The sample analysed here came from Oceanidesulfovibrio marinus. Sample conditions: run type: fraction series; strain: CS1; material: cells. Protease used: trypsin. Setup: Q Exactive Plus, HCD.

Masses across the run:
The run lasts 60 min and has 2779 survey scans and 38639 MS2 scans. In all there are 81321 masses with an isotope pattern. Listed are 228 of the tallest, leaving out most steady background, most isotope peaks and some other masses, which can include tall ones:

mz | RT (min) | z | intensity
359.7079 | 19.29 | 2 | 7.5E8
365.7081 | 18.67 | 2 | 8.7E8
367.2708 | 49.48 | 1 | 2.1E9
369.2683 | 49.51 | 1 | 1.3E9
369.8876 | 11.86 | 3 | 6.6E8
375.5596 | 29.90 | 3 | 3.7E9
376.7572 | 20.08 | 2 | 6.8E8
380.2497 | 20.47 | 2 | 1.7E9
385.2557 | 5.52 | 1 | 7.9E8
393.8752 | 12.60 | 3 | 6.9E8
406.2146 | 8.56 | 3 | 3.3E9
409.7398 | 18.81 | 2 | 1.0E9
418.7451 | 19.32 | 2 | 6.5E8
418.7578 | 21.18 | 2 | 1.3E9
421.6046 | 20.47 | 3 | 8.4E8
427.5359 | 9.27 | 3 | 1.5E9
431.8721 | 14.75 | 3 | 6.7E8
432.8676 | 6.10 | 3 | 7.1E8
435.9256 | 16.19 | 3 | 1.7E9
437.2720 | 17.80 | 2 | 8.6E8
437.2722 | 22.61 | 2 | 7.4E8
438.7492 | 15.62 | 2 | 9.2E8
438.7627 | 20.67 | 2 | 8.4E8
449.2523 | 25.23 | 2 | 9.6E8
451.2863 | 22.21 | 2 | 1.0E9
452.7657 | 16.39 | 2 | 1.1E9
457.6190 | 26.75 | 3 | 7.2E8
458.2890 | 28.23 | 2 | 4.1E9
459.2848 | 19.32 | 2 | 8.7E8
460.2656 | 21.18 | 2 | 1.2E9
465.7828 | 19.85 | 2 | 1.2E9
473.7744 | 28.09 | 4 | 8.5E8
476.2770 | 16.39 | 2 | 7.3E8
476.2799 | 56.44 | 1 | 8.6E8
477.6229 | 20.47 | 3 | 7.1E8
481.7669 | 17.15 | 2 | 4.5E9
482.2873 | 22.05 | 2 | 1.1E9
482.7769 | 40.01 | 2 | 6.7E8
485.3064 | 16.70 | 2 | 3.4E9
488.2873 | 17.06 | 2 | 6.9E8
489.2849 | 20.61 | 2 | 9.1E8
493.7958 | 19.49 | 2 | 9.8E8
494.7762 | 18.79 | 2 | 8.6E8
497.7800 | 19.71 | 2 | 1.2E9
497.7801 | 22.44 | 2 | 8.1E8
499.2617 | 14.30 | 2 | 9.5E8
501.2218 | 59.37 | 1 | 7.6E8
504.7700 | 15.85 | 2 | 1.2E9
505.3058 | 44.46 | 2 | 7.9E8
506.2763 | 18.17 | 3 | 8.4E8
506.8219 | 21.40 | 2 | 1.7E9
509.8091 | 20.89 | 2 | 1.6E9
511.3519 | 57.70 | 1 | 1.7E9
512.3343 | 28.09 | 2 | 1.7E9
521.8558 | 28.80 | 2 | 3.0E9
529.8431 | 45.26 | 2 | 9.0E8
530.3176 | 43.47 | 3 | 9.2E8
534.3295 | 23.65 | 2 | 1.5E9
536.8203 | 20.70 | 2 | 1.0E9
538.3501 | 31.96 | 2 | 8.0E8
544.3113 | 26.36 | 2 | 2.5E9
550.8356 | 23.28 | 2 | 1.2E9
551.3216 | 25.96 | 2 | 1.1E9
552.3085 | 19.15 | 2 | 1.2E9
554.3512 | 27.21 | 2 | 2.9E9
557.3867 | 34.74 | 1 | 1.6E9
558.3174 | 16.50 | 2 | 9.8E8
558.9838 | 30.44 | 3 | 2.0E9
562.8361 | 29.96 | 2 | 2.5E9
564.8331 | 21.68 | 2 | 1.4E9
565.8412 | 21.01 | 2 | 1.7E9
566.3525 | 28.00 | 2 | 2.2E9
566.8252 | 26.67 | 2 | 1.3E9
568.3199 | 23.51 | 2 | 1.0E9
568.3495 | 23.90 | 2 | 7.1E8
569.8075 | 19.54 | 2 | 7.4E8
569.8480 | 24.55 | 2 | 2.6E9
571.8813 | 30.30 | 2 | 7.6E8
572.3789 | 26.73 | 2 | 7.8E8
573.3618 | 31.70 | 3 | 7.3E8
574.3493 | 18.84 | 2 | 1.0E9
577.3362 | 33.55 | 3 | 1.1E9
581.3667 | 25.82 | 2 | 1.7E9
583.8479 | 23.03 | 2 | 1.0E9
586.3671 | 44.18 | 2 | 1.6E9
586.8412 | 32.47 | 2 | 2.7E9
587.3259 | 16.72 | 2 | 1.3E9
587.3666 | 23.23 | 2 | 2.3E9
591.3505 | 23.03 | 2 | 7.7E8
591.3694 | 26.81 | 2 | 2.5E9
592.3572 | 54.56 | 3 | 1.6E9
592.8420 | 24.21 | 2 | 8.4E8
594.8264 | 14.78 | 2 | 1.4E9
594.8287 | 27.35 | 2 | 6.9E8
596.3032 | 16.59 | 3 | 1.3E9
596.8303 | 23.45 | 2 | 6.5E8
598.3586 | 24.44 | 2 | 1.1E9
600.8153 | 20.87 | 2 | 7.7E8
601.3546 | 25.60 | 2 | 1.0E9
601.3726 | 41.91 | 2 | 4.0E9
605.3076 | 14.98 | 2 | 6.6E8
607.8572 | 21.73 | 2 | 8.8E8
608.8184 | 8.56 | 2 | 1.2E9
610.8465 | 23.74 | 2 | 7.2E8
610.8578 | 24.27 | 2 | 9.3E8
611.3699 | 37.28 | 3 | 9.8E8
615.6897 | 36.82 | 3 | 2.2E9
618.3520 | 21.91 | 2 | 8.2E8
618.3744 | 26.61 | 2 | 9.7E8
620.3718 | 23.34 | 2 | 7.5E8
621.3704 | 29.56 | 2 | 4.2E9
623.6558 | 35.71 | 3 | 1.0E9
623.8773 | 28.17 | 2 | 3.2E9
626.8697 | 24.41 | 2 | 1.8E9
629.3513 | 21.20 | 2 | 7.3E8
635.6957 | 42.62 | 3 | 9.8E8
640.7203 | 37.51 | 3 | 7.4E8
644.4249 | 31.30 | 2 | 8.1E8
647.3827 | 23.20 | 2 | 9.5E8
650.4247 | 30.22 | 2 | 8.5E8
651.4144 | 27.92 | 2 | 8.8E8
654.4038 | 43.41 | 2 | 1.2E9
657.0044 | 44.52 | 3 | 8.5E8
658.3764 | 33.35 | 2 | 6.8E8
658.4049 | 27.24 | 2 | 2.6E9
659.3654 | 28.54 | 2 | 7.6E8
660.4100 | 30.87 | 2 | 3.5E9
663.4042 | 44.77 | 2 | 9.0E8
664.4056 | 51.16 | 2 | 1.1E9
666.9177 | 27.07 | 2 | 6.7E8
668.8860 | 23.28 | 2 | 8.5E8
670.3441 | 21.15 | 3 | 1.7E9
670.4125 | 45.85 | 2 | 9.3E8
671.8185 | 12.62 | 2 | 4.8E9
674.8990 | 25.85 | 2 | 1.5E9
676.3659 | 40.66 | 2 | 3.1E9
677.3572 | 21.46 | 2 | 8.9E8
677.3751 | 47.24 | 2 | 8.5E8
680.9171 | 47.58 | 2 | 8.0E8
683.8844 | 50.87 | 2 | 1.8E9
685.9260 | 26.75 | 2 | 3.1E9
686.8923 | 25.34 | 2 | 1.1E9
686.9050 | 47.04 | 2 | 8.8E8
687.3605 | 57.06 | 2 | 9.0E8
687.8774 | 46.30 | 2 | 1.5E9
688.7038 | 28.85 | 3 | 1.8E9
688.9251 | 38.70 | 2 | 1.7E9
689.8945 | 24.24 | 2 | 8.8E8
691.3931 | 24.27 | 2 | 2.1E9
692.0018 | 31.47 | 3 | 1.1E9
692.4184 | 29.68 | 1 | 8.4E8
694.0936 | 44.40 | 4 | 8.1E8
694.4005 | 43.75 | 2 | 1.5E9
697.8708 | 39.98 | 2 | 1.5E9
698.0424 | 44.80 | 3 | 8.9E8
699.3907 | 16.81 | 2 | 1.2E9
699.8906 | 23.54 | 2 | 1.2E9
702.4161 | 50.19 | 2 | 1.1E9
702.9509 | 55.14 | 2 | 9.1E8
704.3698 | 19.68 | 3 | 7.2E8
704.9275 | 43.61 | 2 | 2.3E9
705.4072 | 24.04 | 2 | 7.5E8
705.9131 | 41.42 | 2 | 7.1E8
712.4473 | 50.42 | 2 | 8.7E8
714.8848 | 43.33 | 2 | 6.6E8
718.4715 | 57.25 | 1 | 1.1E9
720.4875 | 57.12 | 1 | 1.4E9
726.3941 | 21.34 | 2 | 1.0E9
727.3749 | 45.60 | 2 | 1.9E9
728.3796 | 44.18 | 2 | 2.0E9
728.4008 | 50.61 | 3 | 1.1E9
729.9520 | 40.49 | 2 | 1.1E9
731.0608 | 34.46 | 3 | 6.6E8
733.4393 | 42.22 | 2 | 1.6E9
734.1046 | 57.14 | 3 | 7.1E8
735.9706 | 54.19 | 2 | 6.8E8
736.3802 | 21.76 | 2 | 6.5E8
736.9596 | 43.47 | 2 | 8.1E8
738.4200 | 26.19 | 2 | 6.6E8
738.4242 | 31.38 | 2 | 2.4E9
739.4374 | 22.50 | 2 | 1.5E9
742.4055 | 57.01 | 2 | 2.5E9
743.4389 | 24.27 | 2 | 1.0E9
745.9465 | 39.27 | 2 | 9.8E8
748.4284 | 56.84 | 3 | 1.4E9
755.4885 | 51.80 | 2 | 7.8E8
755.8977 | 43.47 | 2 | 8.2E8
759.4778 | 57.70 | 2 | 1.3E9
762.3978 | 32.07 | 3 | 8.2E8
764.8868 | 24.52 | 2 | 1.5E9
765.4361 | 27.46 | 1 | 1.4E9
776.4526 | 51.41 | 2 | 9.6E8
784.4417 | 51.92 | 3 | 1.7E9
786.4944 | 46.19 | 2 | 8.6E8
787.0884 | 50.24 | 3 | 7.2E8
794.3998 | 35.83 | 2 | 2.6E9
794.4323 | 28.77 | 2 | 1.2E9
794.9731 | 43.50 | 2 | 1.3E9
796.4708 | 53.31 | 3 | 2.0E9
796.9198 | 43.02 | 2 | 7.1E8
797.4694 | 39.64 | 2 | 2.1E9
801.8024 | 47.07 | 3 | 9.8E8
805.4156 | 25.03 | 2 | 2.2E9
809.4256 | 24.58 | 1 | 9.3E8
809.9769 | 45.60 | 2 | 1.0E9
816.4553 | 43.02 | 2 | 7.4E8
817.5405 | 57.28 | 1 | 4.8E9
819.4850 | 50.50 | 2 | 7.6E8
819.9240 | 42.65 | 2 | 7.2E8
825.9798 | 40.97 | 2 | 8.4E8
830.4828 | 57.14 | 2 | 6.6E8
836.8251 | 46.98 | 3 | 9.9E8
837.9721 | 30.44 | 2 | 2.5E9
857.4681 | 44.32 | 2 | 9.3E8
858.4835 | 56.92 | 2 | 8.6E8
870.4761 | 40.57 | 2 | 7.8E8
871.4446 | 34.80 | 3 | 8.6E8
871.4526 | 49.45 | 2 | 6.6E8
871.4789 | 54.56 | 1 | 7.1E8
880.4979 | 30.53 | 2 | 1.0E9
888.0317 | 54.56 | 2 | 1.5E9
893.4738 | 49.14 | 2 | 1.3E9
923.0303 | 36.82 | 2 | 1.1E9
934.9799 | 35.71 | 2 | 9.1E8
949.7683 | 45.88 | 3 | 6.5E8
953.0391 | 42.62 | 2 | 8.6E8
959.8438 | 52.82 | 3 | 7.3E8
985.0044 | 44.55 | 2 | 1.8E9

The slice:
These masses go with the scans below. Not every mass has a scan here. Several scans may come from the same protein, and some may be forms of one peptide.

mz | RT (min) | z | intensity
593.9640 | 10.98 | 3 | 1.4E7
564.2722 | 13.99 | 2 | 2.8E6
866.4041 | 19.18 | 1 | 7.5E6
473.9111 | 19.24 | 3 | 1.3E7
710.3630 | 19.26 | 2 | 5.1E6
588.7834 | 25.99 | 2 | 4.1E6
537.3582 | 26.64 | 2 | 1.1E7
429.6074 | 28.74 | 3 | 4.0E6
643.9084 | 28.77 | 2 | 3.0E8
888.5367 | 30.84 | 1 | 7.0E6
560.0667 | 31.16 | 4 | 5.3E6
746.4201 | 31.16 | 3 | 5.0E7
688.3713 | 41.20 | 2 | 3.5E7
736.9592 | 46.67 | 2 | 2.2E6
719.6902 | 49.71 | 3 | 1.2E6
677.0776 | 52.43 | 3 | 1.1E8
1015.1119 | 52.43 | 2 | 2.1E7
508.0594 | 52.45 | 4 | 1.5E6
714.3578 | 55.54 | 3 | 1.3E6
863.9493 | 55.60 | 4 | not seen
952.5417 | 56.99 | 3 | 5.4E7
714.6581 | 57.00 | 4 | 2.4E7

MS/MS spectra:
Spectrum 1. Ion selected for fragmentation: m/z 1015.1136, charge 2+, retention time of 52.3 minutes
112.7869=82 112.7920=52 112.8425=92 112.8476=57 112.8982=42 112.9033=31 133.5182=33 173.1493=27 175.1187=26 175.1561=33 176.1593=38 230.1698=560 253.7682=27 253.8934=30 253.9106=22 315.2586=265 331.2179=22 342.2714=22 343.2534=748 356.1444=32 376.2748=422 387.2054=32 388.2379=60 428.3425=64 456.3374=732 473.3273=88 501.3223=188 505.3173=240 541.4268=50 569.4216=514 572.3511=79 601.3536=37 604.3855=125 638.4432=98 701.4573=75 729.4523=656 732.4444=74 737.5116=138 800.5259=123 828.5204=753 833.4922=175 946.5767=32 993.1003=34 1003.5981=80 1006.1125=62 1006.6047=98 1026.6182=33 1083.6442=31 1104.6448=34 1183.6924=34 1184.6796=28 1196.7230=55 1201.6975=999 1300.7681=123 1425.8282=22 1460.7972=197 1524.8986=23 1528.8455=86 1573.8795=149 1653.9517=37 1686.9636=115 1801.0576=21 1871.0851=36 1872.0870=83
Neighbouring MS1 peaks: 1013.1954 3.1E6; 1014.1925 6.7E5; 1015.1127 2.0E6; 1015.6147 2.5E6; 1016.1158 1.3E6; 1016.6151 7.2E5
What each peak is:
  376.2748 y1
  505.3173 y2
  604.3855 y3
  732.4444 y4
  833.4922 y5
  946.5767 y6
  1003.5981 y7
  1104.6448 y8
  1201.6975 y9
  601.3536 y9^2
  1300.7681 y10
  1460.7972 y11
  1573.8795 y12
  1686.9636 y13
  343.2534 b1
  456.3374 b2
  569.4216 b3
  729.4523 b4
  828.5204 b5
  1026.6182 b7
  1083.6442 b8
  1196.7230 b9
  1425.8282 b11
  1524.8986 b12
  1653.9517 b13
  1183.6924 y9-H2O
  1184.6796 y9-NH3
  315.2586 a1
  428.3425 a2
  541.4268 a3
  701.4573 a4
  800.5259 a5
  1006.1125 p-H2O^2
  1006.6047 p-NH3^2
  387.2054 IIC[Carbamidomethyl] internal
  230.1698 cleaved tag
Potential peptides:
- [TMT6plex]-IIIC[Carbamidomethyl]VPTGITQVEK[TMT6plex] (high)
From: Cell shape-determining protein MreB (mreB, A0A6P1ZK34)

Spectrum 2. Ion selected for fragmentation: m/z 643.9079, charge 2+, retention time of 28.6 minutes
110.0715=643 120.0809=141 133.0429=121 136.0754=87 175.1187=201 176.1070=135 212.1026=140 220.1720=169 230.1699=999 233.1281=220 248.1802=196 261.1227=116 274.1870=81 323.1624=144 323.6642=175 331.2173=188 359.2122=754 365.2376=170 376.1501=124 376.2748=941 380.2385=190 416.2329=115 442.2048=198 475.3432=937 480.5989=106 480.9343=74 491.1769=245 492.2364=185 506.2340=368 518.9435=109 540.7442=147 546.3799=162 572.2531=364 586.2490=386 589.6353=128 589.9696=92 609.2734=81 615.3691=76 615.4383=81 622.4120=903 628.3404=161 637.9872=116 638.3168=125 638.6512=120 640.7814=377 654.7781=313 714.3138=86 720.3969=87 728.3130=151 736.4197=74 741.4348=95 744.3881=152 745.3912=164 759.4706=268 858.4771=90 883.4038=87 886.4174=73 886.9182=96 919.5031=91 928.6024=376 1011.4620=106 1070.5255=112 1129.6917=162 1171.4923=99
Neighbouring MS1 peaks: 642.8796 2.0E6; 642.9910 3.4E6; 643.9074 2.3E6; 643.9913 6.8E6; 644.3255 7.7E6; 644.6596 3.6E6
What each peak is:
  376.2748 y1
  475.3432 y2
  546.3799 y3
  928.6024 y7
  359.2122 b1
  741.4348 b5
  331.2173 a1
  230.1699 cleaved tag
Potential peptides:
- [TMT6plex]-EPSVVAVK[TMT6plex] (fairly high)
From: Cell shape-determining protein MreB (mreB, A0A6P1ZK34)

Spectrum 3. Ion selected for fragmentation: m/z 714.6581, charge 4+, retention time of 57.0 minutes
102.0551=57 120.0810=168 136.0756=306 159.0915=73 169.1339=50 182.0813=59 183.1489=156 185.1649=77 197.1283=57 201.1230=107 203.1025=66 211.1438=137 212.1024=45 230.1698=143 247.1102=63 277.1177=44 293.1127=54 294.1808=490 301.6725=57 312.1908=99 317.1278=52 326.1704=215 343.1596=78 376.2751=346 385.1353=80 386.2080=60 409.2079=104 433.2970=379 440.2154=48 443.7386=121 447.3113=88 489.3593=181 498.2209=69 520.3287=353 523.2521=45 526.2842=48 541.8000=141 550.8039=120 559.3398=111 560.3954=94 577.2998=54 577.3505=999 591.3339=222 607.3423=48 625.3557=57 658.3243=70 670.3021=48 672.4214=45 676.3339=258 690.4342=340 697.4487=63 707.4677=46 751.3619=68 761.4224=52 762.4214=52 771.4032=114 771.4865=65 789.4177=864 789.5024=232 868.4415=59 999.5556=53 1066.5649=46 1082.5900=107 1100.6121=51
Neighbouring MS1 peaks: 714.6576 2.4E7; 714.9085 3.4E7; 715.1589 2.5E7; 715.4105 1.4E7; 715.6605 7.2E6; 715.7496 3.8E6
What each peak is:
  376.2751 y1
  433.2970 y2
  520.3287 y3
  577.3505 y4
  690.4342 y5
  789.5024 y6
  676.3339 b4
  789.4177 b5
  999.5556 b7
  1100.6121 b8
  559.3398 y4-H2O
  672.4214 y5-H2O
  771.4865 y6-H2O
  658.3243 b4-H2O
  771.4032 b5-H2O
  1082.5900 b8-H2O
  761.4224 a5
  183.1489 LP-CO internal
  201.1230 SL internal
  211.1438 LP internal
  212.1024 NP internal
  294.1808 PIT-H2O internal
  312.1908 PIT internal
  326.1704 PLD internal
  343.1596 VEN internal
  440.2154 VENP internal
  526.2842 PLDTV internal
  625.3557 PLDTVV internal
  102.0551 E immonium
  230.1698 cleaved tag
Potential peptides:
- [TMT6plex]-EETSLPITVVENPLDTVVLGSGK[TMT6plex] (fairly high)
From: Cell shape-determining protein MreB (mreB, A0A6P1ZK34)

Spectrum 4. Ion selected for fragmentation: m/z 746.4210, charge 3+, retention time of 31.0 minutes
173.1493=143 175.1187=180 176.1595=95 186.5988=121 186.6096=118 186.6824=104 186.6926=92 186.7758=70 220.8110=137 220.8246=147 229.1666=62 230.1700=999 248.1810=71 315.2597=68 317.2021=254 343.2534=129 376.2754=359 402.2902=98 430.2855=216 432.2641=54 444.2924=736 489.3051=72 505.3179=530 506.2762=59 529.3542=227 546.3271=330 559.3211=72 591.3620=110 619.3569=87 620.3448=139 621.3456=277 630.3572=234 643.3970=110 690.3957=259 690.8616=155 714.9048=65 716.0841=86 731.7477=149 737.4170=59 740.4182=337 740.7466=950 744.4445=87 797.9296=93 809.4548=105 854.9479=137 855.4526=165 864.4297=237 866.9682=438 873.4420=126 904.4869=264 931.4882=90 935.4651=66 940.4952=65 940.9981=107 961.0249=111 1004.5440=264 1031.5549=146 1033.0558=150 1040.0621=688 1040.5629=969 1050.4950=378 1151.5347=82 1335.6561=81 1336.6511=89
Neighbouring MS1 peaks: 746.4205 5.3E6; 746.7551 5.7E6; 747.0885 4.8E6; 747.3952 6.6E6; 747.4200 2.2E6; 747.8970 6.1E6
What each peak is:
  376.2754 y1
  505.3179 y2
  620.3448 y3
  489.3051 y4^2
  546.3271 y5^2
  690.8616 y7^2
  797.9296 y9^2
  854.9479 y10^2
  904.4869 y11^2
  961.0249 y12^2
  317.2021 b1
  430.2855 b2
  529.3542 b3
  643.3970 b4
  744.4445 b5
  809.4548 b10^2
  866.9682 b11^2
  931.4882 b12^2
  402.2902 a2
  740.4182 p-H2O^3
  740.7466 p-NH3^3
  230.1700 cleaved tag
  855.4526 y10^2 isotope
Potential peptides:
- [TMT6plex]-SIVNTLC[Carbamidomethyl]ENK[TMT6plex]DEK[TMT6plex] (high)
From: mannose-1-phosphate guanylyltransferase (E8L03_12975, A0ABX6NGU3)

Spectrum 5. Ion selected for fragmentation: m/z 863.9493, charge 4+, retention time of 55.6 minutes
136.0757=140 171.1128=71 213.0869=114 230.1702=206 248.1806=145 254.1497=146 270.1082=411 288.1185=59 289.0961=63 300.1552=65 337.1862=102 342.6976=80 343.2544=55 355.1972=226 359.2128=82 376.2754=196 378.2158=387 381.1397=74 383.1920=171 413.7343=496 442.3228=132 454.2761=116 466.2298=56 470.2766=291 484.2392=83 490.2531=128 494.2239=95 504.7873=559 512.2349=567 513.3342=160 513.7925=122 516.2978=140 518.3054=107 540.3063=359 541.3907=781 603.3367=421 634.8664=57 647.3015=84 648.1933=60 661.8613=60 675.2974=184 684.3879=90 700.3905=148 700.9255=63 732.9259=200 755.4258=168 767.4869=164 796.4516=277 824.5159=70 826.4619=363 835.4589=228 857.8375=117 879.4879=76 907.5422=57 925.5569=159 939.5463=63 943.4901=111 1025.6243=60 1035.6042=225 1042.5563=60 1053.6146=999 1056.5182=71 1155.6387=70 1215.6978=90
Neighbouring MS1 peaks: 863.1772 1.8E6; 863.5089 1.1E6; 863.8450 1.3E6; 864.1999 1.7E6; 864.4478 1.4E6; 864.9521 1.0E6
What each peak is:
  376.2754 y1
  513.3342 y2
  796.4516 y5
  943.4901 y6
  1042.5563 y7
  1155.6387 y8
  634.8664 y9^2
  732.9259 y11^2
  1056.5182 y16^2
  516.2978 b3
  684.3879 b5
  755.4258 b6
  826.4619 b7
  939.5463 b8
  879.4879 y6-CH4SO
  700.9255 y11-CH4SO^2
  230.1702 cleaved tag
Potential peptides:
- [TMT6plex]-NTAPAAAISALMC[Carbamidomethyl]QDEDPVLLVM[Oxidation]PADHK[TMT6plex] (high)
From: mannose-1-phosphate guanylyltransferase (E8L03_12975, A0ABX6NGU3)

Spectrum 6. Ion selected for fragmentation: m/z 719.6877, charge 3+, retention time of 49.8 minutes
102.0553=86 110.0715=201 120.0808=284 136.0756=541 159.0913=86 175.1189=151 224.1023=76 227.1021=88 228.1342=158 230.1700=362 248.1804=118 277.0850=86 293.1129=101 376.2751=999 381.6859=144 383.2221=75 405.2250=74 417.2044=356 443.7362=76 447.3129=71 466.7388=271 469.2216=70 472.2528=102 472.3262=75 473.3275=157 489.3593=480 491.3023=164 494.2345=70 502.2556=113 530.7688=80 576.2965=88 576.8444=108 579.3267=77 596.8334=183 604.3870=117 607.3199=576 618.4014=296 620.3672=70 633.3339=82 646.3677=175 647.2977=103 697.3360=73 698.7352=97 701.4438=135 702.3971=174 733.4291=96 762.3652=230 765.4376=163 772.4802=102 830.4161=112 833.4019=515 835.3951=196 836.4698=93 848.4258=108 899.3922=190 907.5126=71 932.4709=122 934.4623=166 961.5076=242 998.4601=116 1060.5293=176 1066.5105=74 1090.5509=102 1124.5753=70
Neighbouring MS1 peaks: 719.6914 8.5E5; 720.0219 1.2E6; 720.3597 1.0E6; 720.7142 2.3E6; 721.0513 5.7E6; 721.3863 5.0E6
What each peak is:
  175.1189 y1
  469.2216 y3
  697.3360 y5
  899.3922 y7
  998.4601 y8
  576.2965 b3
  762.3652 b5
  833.4019 b6
  932.4709 b7
  1060.5293 b9
  405.2250 y3-CH4SO
  633.3339 y5-CH4SO
  835.3951 y7-CH4SO
  934.4623 y8-CH4SO
  1090.5509 y10-CH4SO
  120.0808 F immonium
  230.1700 cleaved tag
Potential peptides:
- [TMT6plex]-SVC[Carbamidomethyl]ADAVAGVVSDLDFM[Oxidation]R (high)
From: mannose-1-phosphate guanylyltransferase (E8L03_12975, A0ABX6NGU3)

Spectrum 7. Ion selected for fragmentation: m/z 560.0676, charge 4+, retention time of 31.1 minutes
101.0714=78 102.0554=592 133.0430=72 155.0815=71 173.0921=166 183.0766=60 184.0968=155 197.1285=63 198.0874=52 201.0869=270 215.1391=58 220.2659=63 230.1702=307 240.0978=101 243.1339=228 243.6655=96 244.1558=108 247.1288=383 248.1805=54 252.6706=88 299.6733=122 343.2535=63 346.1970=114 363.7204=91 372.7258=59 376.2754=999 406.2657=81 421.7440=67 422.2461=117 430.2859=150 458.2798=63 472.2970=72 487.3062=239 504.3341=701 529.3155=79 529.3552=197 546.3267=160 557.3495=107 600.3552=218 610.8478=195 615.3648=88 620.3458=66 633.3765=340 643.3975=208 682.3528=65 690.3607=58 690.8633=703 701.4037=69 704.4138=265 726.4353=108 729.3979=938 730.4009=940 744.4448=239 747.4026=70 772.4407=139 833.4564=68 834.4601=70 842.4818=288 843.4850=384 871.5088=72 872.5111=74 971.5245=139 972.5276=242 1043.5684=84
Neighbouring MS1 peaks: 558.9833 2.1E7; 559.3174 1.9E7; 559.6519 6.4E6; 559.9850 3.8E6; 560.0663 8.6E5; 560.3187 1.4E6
The same neutral mass as scan 4, in a different charge state and at about the same time. Shared peaks include scan 4's b2, b3, b4, b5, y1, y3, y5^2 and y7^2.
What each peak is:
  376.2754 y1
  620.3458 y3
  546.3267 y5^2
  610.8478 y6^2
  690.8633 y7^2
  747.4026 y8^2
  430.2859 b2
  529.3552 b3
  643.3975 b4
  744.4448 b5
  487.3062 y2-H2O
  244.1558 y2-H2O^2
  682.3528 y7-NH3^2
  726.4353 b5-H2O
  102.0554 E immonium
  133.0430 C(cam) immonium
  230.1702 cleaved tag
Potential peptides:
- [TMT6plex]-SIVNTLC[Carbamidomethyl]ENK[TMT6plex]DEK[TMT6plex] (high)
From: mannose-1-phosphate guanylyltransferase (E8L03_12975, A0ABX6NGU3)
Further peaks fit a co-eluting peptide: [TMT6plex]-LEGAELEAEQK[TMT6plex], charge 3, m/z 558.98; its peaks: b2 472.2970, y2 504.3341, b3 529.3155, b4 600.3552, y3 633.3765, y4 704.4138, b5 729.3979, y5 833.4564, b6 842.4818, b7 971.5245

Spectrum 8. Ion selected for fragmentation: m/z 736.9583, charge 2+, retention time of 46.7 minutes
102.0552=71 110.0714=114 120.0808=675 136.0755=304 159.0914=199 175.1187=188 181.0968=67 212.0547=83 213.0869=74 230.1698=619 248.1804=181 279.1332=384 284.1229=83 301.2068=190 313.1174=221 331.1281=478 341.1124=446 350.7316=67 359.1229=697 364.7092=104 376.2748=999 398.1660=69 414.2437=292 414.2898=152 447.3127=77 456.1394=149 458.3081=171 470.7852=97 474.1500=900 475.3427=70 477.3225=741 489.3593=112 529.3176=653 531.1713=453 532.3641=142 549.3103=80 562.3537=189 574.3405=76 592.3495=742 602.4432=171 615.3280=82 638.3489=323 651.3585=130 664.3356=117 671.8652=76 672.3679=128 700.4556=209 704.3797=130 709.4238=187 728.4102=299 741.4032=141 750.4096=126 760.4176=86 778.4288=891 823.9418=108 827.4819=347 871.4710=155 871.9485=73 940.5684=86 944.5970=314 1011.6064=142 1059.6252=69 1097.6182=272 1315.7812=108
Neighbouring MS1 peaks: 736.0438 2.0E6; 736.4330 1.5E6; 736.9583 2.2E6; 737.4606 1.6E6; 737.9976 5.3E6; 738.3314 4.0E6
What each peak is:
  376.2748 y1
  489.3593 y2
  602.4432 y3
  944.5970 y6
  1059.6252 y7
  301.2068 b1
  414.2898 b2
  529.3176 b3
  871.4710 b6
  230.1698 cleaved tag
Potential peptides:
- [TMT6plex]-ALDNLDILK[TMT6plex] (high)
From: Cell shape-determining protein MreB (mreB, A0A6P1ZK34)

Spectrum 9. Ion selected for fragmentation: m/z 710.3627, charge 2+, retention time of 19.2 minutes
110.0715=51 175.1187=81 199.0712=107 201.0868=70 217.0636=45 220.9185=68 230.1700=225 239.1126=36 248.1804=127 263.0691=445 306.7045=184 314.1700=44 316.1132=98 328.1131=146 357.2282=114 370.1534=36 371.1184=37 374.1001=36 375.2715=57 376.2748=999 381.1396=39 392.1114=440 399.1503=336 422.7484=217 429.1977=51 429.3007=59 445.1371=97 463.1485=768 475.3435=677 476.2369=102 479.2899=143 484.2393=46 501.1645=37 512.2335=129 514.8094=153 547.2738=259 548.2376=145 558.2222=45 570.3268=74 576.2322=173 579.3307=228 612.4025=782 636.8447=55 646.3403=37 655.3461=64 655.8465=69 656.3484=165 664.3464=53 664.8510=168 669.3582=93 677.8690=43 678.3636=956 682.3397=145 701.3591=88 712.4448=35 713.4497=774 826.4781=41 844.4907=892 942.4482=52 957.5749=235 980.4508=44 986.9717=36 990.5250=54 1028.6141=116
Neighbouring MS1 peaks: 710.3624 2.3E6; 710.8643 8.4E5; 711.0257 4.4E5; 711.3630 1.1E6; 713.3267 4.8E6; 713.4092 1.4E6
What each peak is:
  376.2748 y1
  475.3435 y2
  612.4025 y3
  713.4497 y4
  844.4907 y5
  422.7484 y5^2
  957.5749 y6
  479.2899 y6^2
  1028.6141 y7
  514.8094 y7^2
  579.3307 y8^2
  636.8447 y9^2
  263.0691 b2
  392.1114 b3
  463.1485 b4
  576.2322 b5
  826.4781 y5-H2O
  570.3268 y8-H2O^2
  199.0712 b2-CH4SO
  328.1131 b3-CH4SO
  374.1001 b3-H2O
  399.1503 b4-CH4SO
  445.1371 b4-H2O
  512.2335 b5-CH4SO
  558.2222 b5-H2O
  980.4508 b9-CH4SO
  548.2376 a5
  678.3636 p-CH4SO^2
  701.3591 p-H2O^2
  201.0868 EA internal
  239.1126 TH internal
  314.1700 EAI internal
  316.1132 DEA internal
  370.1534 MTH internal
  429.1977 DEAI internal
  110.0715 H immonium
  230.1700 cleaved tag
Potential peptides:
- M[Oxidation]DEAIMTHVK[TMT6plex] (high)
From: Cell shape-determining protein MreB (mreB, A0A6P1ZK34)

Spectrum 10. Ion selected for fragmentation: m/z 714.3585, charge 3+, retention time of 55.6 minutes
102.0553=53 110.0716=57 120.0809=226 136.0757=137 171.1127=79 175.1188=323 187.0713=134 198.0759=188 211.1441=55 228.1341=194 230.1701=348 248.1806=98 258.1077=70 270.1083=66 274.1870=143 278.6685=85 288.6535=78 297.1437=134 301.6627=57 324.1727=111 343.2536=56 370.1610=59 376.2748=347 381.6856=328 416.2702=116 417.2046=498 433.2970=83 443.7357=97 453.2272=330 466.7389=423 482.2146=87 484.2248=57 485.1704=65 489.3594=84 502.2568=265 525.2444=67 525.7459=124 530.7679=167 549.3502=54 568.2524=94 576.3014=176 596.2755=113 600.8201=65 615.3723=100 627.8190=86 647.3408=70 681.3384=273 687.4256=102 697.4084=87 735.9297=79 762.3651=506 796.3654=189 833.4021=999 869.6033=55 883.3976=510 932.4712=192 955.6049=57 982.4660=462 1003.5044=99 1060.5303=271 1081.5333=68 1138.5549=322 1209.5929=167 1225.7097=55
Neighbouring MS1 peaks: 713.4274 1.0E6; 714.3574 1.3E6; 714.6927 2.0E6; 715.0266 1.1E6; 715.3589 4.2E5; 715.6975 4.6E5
Compared with scan 6, this peptide measures about 15.99 Da lighter. Recurring here: scan 6's b3, b5, b6, b7, b9 and y1. Moved by the same mass: scan 6's y3 to 453.2272, y5 to 681.3384, y7 to 883.3976, y8 to 982.4660.
What each peak is:
  175.1188 y1
  453.2272 y3
  568.2524 y4
  681.3384 y5
  796.3654 y6
  883.3976 y7
  982.4660 y8
  1081.5333 y9
  1138.5549 y10
  1209.5929 y11
  416.2702 b2
  576.3014 b3
  647.3408 b4
  762.3651 b5
  833.4021 b6
  932.4712 b7
  1003.5044 b8
  1060.5303 b9
  171.1127 AV internal
  187.0713 AD internal
  228.1341 VAG internal
  258.1077 ADA internal
  120.0809 F immonium
  230.1701 cleaved tag
Potential peptides:
- [TMT6plex]-SVC[Carbamidomethyl]ADAVAGVVSDLDFMR (high)
From: mannose-1-phosphate guanylyltransferase (E8L03_12975, A0ABX6NGU3)

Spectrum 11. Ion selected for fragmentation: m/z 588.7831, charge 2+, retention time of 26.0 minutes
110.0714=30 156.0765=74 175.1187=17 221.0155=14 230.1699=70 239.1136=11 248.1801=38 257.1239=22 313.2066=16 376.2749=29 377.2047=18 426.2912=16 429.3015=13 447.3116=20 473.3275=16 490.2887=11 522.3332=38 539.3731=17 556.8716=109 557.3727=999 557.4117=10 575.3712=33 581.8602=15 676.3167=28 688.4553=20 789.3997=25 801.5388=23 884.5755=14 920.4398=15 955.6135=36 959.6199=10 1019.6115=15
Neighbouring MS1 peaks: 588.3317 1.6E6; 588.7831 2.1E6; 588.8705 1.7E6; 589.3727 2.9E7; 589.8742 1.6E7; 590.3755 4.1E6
What each peak is:
  156.0765 y1
  257.1239 y2
  676.3167 b4
  789.3997 b5
  920.4398 b6
  239.1136 y2-H2O
  110.0714 H immonium
  230.1699 cleaved tag
Potential peptides:
- [TMT6plex]-MDEAIMTH (medium)
From: Cell shape-determining protein MreB (mreB, A0A6P1ZK34), if the peptide is right

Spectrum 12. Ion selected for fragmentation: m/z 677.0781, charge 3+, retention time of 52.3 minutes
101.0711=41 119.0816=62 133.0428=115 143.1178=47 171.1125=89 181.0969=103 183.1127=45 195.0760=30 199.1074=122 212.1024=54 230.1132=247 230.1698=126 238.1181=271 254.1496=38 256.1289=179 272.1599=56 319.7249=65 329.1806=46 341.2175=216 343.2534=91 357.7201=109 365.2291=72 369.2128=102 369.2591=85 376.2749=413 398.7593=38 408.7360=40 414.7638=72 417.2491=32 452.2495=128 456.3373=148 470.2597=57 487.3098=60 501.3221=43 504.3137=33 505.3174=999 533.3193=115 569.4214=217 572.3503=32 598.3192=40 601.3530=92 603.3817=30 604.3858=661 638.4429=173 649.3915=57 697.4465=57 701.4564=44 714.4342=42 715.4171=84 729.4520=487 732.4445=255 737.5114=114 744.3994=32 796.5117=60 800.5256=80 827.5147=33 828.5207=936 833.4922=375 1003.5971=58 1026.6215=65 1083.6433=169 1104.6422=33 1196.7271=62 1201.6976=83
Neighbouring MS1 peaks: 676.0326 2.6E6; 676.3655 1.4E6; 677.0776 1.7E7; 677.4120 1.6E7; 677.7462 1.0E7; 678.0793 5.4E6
Same neutral mass as scan 1, at another charge and at about the same time. The peaks in common include scan 1's y2, y3, y4, y5, y7, y8, y9 and y9^2.
What each peak is:
  376.2749 y1
  505.3174 y2
  604.3858 y3
  732.4445 y4
  833.4922 y5
  417.2491 y5^2
  1003.5971 y7
  1104.6422 y8
  1201.6976 y9
  601.3530 y9^2
  343.2534 b1
  456.3373 b2
  569.4214 b3
  729.4520 b4
  828.5207 b5
  1026.6215 b7
  1083.6433 b8
  1196.7271 b9
  487.3098 y2-H2O
  714.4342 y4-H2O
  715.4171 y4-NH3
  357.7201 y4-H2O^2
  408.7360 y5-NH3^2
  701.4564 a4
  800.5256 a5
  143.1178 GI-CO internal
  171.1125 GI internal
  181.0969 PT-H2O internal
  199.1074 PT internal
  212.1024 TQ-H2O internal
  230.1132 TQ internal
  238.1181 PTG-H2O internal
  254.1496 TGI-H2O internal
  256.1289 PTG internal
  272.1599 TGI internal
  329.1806 TQV internal
  369.2128 PTGI internal
  470.2597 PTGIT internal
  598.3192 PTGITQ internal
  101.0711 Q immonium
  133.0428 C(cam) immonium
  230.1698 cleaved tag
Potential peptides:
- [TMT6plex]-IIIC[Carbamidomethyl]VPTGITQVEK[TMT6plex] (high)
From: Cell shape-determining protein MreB (mreB, A0A6P1ZK34)

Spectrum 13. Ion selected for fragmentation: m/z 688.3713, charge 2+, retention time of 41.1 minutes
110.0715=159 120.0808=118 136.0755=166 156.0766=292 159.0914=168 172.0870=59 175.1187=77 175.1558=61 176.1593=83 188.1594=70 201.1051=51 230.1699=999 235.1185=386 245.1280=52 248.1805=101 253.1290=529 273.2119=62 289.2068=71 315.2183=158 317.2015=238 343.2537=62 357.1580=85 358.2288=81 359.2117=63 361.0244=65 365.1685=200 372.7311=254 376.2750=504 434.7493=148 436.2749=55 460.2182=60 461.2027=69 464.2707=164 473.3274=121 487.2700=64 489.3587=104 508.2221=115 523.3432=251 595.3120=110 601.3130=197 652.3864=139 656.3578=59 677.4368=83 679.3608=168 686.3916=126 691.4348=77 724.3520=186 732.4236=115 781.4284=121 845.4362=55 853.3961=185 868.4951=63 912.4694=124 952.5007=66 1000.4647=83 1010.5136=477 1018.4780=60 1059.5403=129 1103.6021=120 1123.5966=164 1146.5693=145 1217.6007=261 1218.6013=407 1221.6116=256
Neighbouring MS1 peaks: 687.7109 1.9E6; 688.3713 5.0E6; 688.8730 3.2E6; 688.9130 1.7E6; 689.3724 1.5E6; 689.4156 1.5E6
What each peak is:
  376.2750 y1
  523.3432 y2
  652.3864 y3
  781.4284 y4
  912.4694 y5
  1059.5403 y6
  317.2015 b1
  464.2707 b2
  595.3120 b3
  724.3520 b4
  853.3961 b5
  1000.4647 b6
  289.2068 a1
  436.2749 a2
  679.3608 p-H2O^2
  120.0808 F immonium
  230.1699 cleaved tag
Potential peptides:
- [TMT6plex]-SFMEEFK[TMT6plex] (high)
From: Amidohydrolase (E8L03_03530, A0ABX6NCT3)

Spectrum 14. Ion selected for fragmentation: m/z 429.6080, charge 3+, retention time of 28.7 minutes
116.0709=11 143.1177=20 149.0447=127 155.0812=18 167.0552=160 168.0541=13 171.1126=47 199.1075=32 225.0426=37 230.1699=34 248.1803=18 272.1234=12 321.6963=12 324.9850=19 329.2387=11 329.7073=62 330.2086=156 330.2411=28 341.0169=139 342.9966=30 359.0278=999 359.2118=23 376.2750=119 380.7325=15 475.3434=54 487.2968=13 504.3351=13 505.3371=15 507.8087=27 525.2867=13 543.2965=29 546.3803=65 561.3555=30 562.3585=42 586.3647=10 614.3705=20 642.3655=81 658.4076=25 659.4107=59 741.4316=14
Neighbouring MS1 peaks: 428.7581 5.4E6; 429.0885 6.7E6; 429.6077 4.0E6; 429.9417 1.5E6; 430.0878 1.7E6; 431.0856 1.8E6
Same neutral mass as scan 2, in a different charge state and at about the same time. Shared peaks include scan 2's b1, b5, y1, y2 and y3.
What each peak is:
  376.2750 y1
  475.3434 y2
  546.3803 y3
  359.2118 b1
  543.2965 b3
  642.3655 b4
  741.4316 b5
  525.2867 b3-H2O
  614.3705 a4
  230.1699 cleaved tag
Potential peptides:
- [TMT6plex]-EPSVVAVK[TMT6plex] (fairly high)
From: Cell shape-determining protein MreB (mreB, A0A6P1ZK34)

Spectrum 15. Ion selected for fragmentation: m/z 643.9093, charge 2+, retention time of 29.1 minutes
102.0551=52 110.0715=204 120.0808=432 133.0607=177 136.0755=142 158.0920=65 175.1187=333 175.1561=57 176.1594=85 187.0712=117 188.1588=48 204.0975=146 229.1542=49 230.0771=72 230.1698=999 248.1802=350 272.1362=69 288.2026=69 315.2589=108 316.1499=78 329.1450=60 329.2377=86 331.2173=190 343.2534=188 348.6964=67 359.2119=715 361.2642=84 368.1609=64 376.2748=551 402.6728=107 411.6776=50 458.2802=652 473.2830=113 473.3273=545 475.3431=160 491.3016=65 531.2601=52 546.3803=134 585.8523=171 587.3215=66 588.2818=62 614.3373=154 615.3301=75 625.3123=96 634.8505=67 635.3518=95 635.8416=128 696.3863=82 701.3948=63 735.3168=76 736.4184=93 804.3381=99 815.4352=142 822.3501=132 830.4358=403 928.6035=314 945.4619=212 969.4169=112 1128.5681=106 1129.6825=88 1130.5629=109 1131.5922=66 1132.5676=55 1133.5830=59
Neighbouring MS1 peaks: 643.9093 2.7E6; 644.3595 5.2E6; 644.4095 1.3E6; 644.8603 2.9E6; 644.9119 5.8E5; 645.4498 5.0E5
Same neutral mass as scan 14, at another charge and at about the same time. Shared peaks include that scan's b1, y1, y2 and y3.
What each peak is:
  376.2748 y1
  475.3431 y2
  546.3803 y3
  928.6035 y7
  359.2119 b1
  331.2173 a1
  102.0551 E immonium
  230.1698 cleaved tag
Potential peptides:
- [TMT6plex]-EPSVVAVK[TMT6plex] (fairly high)
From: Cell shape-determining protein MreB (mreB, A0A6P1ZK34)

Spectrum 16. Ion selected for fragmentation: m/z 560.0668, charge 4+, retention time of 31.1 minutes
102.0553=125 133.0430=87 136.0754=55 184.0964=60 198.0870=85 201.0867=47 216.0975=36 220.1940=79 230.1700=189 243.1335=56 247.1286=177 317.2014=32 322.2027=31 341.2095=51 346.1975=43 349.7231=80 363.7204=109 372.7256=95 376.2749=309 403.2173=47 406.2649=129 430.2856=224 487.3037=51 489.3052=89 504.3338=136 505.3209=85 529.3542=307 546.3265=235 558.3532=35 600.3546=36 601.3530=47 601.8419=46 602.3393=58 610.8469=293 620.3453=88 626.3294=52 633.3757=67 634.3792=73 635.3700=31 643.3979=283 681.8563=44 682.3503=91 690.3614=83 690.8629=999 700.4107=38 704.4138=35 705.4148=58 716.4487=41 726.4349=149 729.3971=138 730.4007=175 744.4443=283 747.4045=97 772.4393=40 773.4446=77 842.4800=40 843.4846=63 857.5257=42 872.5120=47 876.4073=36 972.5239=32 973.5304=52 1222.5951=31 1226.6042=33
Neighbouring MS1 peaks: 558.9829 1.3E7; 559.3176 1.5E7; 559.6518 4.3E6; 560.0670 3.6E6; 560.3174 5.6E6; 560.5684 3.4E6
The same neutral mass as scan 4, in a different charge state and at about the same time. The peaks in common include that scan's b4, b5, y1, y2, y3, y4^2, y5^2 and y7^2.
What each peak is:
  376.2749 y1
  505.3209 y2
  620.3453 y3
  489.3052 y4^2
  546.3265 y5^2
  610.8469 y6^2
  690.8629 y7^2
  747.4045 y8^2
  317.2014 b1
  430.2856 b2
  529.3542 b3
  643.3979 b4
  744.4443 b5
  857.5257 b6
  487.3037 y2-H2O
  602.3393 y3-H2O
  601.8419 y6-H2O^2
  681.8563 y7-H2O^2
  682.3503 y7-NH3^2
  726.4349 b5-H2O
  716.4487 a5
  198.0870 NT-H2O internal
  216.0975 NT internal
  601.3530 ENK[TMT6plex] internal
  102.0553 E immonium
  133.0430 C(cam) immonium
  230.1700 cleaved tag
Potential peptides:
- [TMT6plex]-SIVNTLC[Carbamidomethyl]ENK[TMT6plex]DEK[TMT6plex] (high)
From: mannose-1-phosphate guanylyltransferase (E8L03_12975, A0ABX6NGU3)
Further peaks fit a co-eluting peptide: [TMT6plex]-LEGAELEAEQK[TMT6plex], charge 3, m/z 558.98; its peaks: y2 504.3338, b4 600.3546, y3 633.3757, y4 704.4138, b5 729.3971, b6 842.4800

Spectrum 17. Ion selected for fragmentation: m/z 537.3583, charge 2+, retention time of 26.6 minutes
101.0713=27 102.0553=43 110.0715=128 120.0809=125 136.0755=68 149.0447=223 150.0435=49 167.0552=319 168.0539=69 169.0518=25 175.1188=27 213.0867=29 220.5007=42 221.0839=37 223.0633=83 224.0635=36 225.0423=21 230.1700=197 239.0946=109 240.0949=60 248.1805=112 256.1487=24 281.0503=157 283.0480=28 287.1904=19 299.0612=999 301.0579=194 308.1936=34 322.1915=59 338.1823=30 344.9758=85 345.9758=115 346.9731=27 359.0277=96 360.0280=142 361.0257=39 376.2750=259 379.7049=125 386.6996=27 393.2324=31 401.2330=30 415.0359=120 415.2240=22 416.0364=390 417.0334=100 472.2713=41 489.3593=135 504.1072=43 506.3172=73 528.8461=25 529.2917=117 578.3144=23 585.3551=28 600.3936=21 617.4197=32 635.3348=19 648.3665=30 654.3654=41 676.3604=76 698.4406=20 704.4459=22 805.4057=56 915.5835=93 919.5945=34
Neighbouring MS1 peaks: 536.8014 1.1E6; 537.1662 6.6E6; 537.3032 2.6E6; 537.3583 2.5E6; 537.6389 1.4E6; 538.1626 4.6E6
What each peak is:
  376.2750 y1
  489.3593 y2
  287.1904 b1
  401.2330 b3
  472.2713 b4
  585.3551 b5
  698.4406 b6
  528.8461 p-NH3^2
  230.1700 cleaved tag
Potential peptides:
- [TMT6plex]-GGGALLK[TMT6plex] (low)
From: Cell shape-determining protein MreB (mreB, A0A6P1ZK34), if the peptide is right

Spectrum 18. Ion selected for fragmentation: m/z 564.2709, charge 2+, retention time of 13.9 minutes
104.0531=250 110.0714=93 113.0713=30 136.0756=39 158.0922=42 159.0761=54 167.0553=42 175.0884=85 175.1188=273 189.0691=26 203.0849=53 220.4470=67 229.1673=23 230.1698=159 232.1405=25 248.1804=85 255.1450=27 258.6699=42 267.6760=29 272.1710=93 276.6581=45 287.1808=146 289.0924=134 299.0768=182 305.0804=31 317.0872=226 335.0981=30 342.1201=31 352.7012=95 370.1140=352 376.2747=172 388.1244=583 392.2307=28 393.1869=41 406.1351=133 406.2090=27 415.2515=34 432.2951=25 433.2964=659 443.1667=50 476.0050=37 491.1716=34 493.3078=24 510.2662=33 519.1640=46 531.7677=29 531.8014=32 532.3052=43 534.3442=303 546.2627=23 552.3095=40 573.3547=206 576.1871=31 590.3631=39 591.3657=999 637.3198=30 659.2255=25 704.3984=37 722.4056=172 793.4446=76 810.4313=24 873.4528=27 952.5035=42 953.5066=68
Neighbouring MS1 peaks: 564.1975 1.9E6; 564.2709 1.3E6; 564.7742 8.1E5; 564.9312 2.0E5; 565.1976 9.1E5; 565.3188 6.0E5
What each peak is: -
Potential peptides: no confident match

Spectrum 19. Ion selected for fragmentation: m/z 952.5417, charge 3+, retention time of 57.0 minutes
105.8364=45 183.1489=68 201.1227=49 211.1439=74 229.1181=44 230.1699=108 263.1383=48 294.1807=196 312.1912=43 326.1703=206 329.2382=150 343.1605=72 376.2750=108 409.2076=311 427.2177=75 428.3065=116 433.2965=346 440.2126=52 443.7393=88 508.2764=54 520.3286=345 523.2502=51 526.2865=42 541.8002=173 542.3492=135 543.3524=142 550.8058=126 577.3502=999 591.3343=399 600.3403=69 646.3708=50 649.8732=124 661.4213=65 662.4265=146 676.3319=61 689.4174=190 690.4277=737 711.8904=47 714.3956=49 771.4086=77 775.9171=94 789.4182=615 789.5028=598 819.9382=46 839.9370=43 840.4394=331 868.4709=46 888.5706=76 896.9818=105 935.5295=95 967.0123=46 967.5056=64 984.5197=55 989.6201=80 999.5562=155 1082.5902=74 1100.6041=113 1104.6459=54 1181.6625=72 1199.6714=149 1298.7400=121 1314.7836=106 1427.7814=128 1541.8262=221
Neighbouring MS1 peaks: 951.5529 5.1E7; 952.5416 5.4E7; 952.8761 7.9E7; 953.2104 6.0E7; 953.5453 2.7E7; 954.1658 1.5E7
The same neutral mass as scan 3, at another charge and at about the same time. Shared peaks include scan 3's b7, b8, y1, y2, y3, y4, y5 and y6.
What each peak is:
  376.2750 y1
  433.2965 y2
  520.3286 y3
  577.3502 y4
  690.4277 y5
  789.5028 y6
  888.5706 y7
  989.6201 y8
  1104.6459 y9
  1314.7836 y11
  676.3319 b4
  789.4182 b5
  999.5562 b7
  1100.6041 b8
  1199.6714 b9
  1298.7400 b10
  1427.7814 b11
  1541.8262 b12
  771.4086 b5-H2O
  1082.5902 b8-H2O
  1181.6625 b9-H2O
  183.1489 LP-CO internal
  201.1227 SL internal
  211.1439 LP internal
  229.1181 VE internal
  294.1807 PIT-H2O internal
  312.1912 PIT internal
  326.1703 PLD internal
  343.1605 VEN internal
  427.2177 PLDT internal
  440.2126 VENP internal
  526.2865 PLDTV internal
  230.1699 cleaved tag
Potential peptides:
- [TMT6plex]-EETSLPITVVENPLDTVVLGSGK[TMT6plex] (high)
From: Cell shape-determining protein MreB (mreB, A0A6P1ZK34)

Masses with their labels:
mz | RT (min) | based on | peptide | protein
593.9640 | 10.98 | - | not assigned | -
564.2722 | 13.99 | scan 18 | not assigned | -
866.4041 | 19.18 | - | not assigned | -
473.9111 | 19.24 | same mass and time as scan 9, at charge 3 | M[Oxidation]DEAIMTHVK[TMT6plex] | mreB
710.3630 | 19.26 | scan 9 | M[Oxidation]DEAIMTHVK[TMT6plex] | mreB
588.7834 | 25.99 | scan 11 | [TMT6plex]-MDEAIMTH (uncertain) | mreB, if the peptide is right
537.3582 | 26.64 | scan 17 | [TMT6plex]-GGGALLK[TMT6plex] (uncertain) | mreB, if the peptide is right
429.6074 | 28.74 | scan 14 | [TMT6plex]-EPSVVAVK[TMT6plex] | mreB
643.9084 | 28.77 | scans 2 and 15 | [TMT6plex]-EPSVVAVK[TMT6plex] | mreB
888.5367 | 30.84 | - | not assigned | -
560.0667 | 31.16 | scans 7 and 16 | [TMT6plex]-SIVNTLC[Carbamidomethyl]ENK[TMT6plex]DEK[TMT6plex] | mannose-1-phosphate guanylyltransferase (A0ABX6NGU3)
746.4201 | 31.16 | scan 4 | [TMT6plex]-SIVNTLC[Carbamidomethyl]ENK[TMT6plex]DEK[TMT6plex] | mannose-1-phosphate guanylyltransferase (A0ABX6NGU3)
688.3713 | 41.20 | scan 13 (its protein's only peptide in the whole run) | [TMT6plex]-SFMEEFK[TMT6plex] | Amidohydrolase (A0ABX6NCT3) (rests on one peptide)
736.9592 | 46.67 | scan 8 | [TMT6plex]-ALDNLDILK[TMT6plex] | mreB
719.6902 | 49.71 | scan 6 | [TMT6plex]-SVC[Carbamidomethyl]ADAVAGVVSDLDFM[Oxidation]R | mannose-1-phosphate guanylyltransferase (A0ABX6NGU3)
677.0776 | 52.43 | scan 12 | [TMT6plex]-IIIC[Carbamidomethyl]VPTGITQVEK[TMT6plex] | mreB
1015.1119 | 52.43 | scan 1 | [TMT6plex]-IIIC[Carbamidomethyl]VPTGITQVEK[TMT6plex] | mreB
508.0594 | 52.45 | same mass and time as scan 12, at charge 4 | [TMT6plex]-IIIC[Carbamidomethyl]VPTGITQVEK[TMT6plex] | mreB
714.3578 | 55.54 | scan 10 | [TMT6plex]-SVC[Carbamidomethyl]ADAVAGVVSDLDFMR | mannose-1-phosphate guanylyltransferase (A0ABX6NGU3)
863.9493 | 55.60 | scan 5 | [TMT6plex]-NTAPAAAISALMC[Carbamidomethyl]QDEDPVLLVM[Oxidation]PADHK[TMT6plex] | mannose-1-phosphate guanylyltransferase (A0ABX6NGU3)
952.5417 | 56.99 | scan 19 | [TMT6plex]-EETSLPITVVENPLDTVVLGSGK[TMT6plex] | mreB
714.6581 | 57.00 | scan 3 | [TMT6plex]-EETSLPITVVENPLDTVVLGSGK[TMT6plex] | mreB

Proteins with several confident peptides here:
- Scans 1, 2, 3, 8, 9, 12, 14, 15 and 19: 5 peptides of Cell shape-determining protein MreB (mreB, A0A6P1ZK34). These scans cover residues 38-45, 111-124, 195-204 and 309-340 of its 345 residues. Scans 11 and 17 may belong here too.
- Scans 4, 5, 6, 7, 10 and 16: 3 peptides of mannose-1-phosphate guanylyltransferase (E8L03_12975, A0ABX6NGU3). These scans cover residues 86-113, 212-229 and 337-349 of its 469 residues.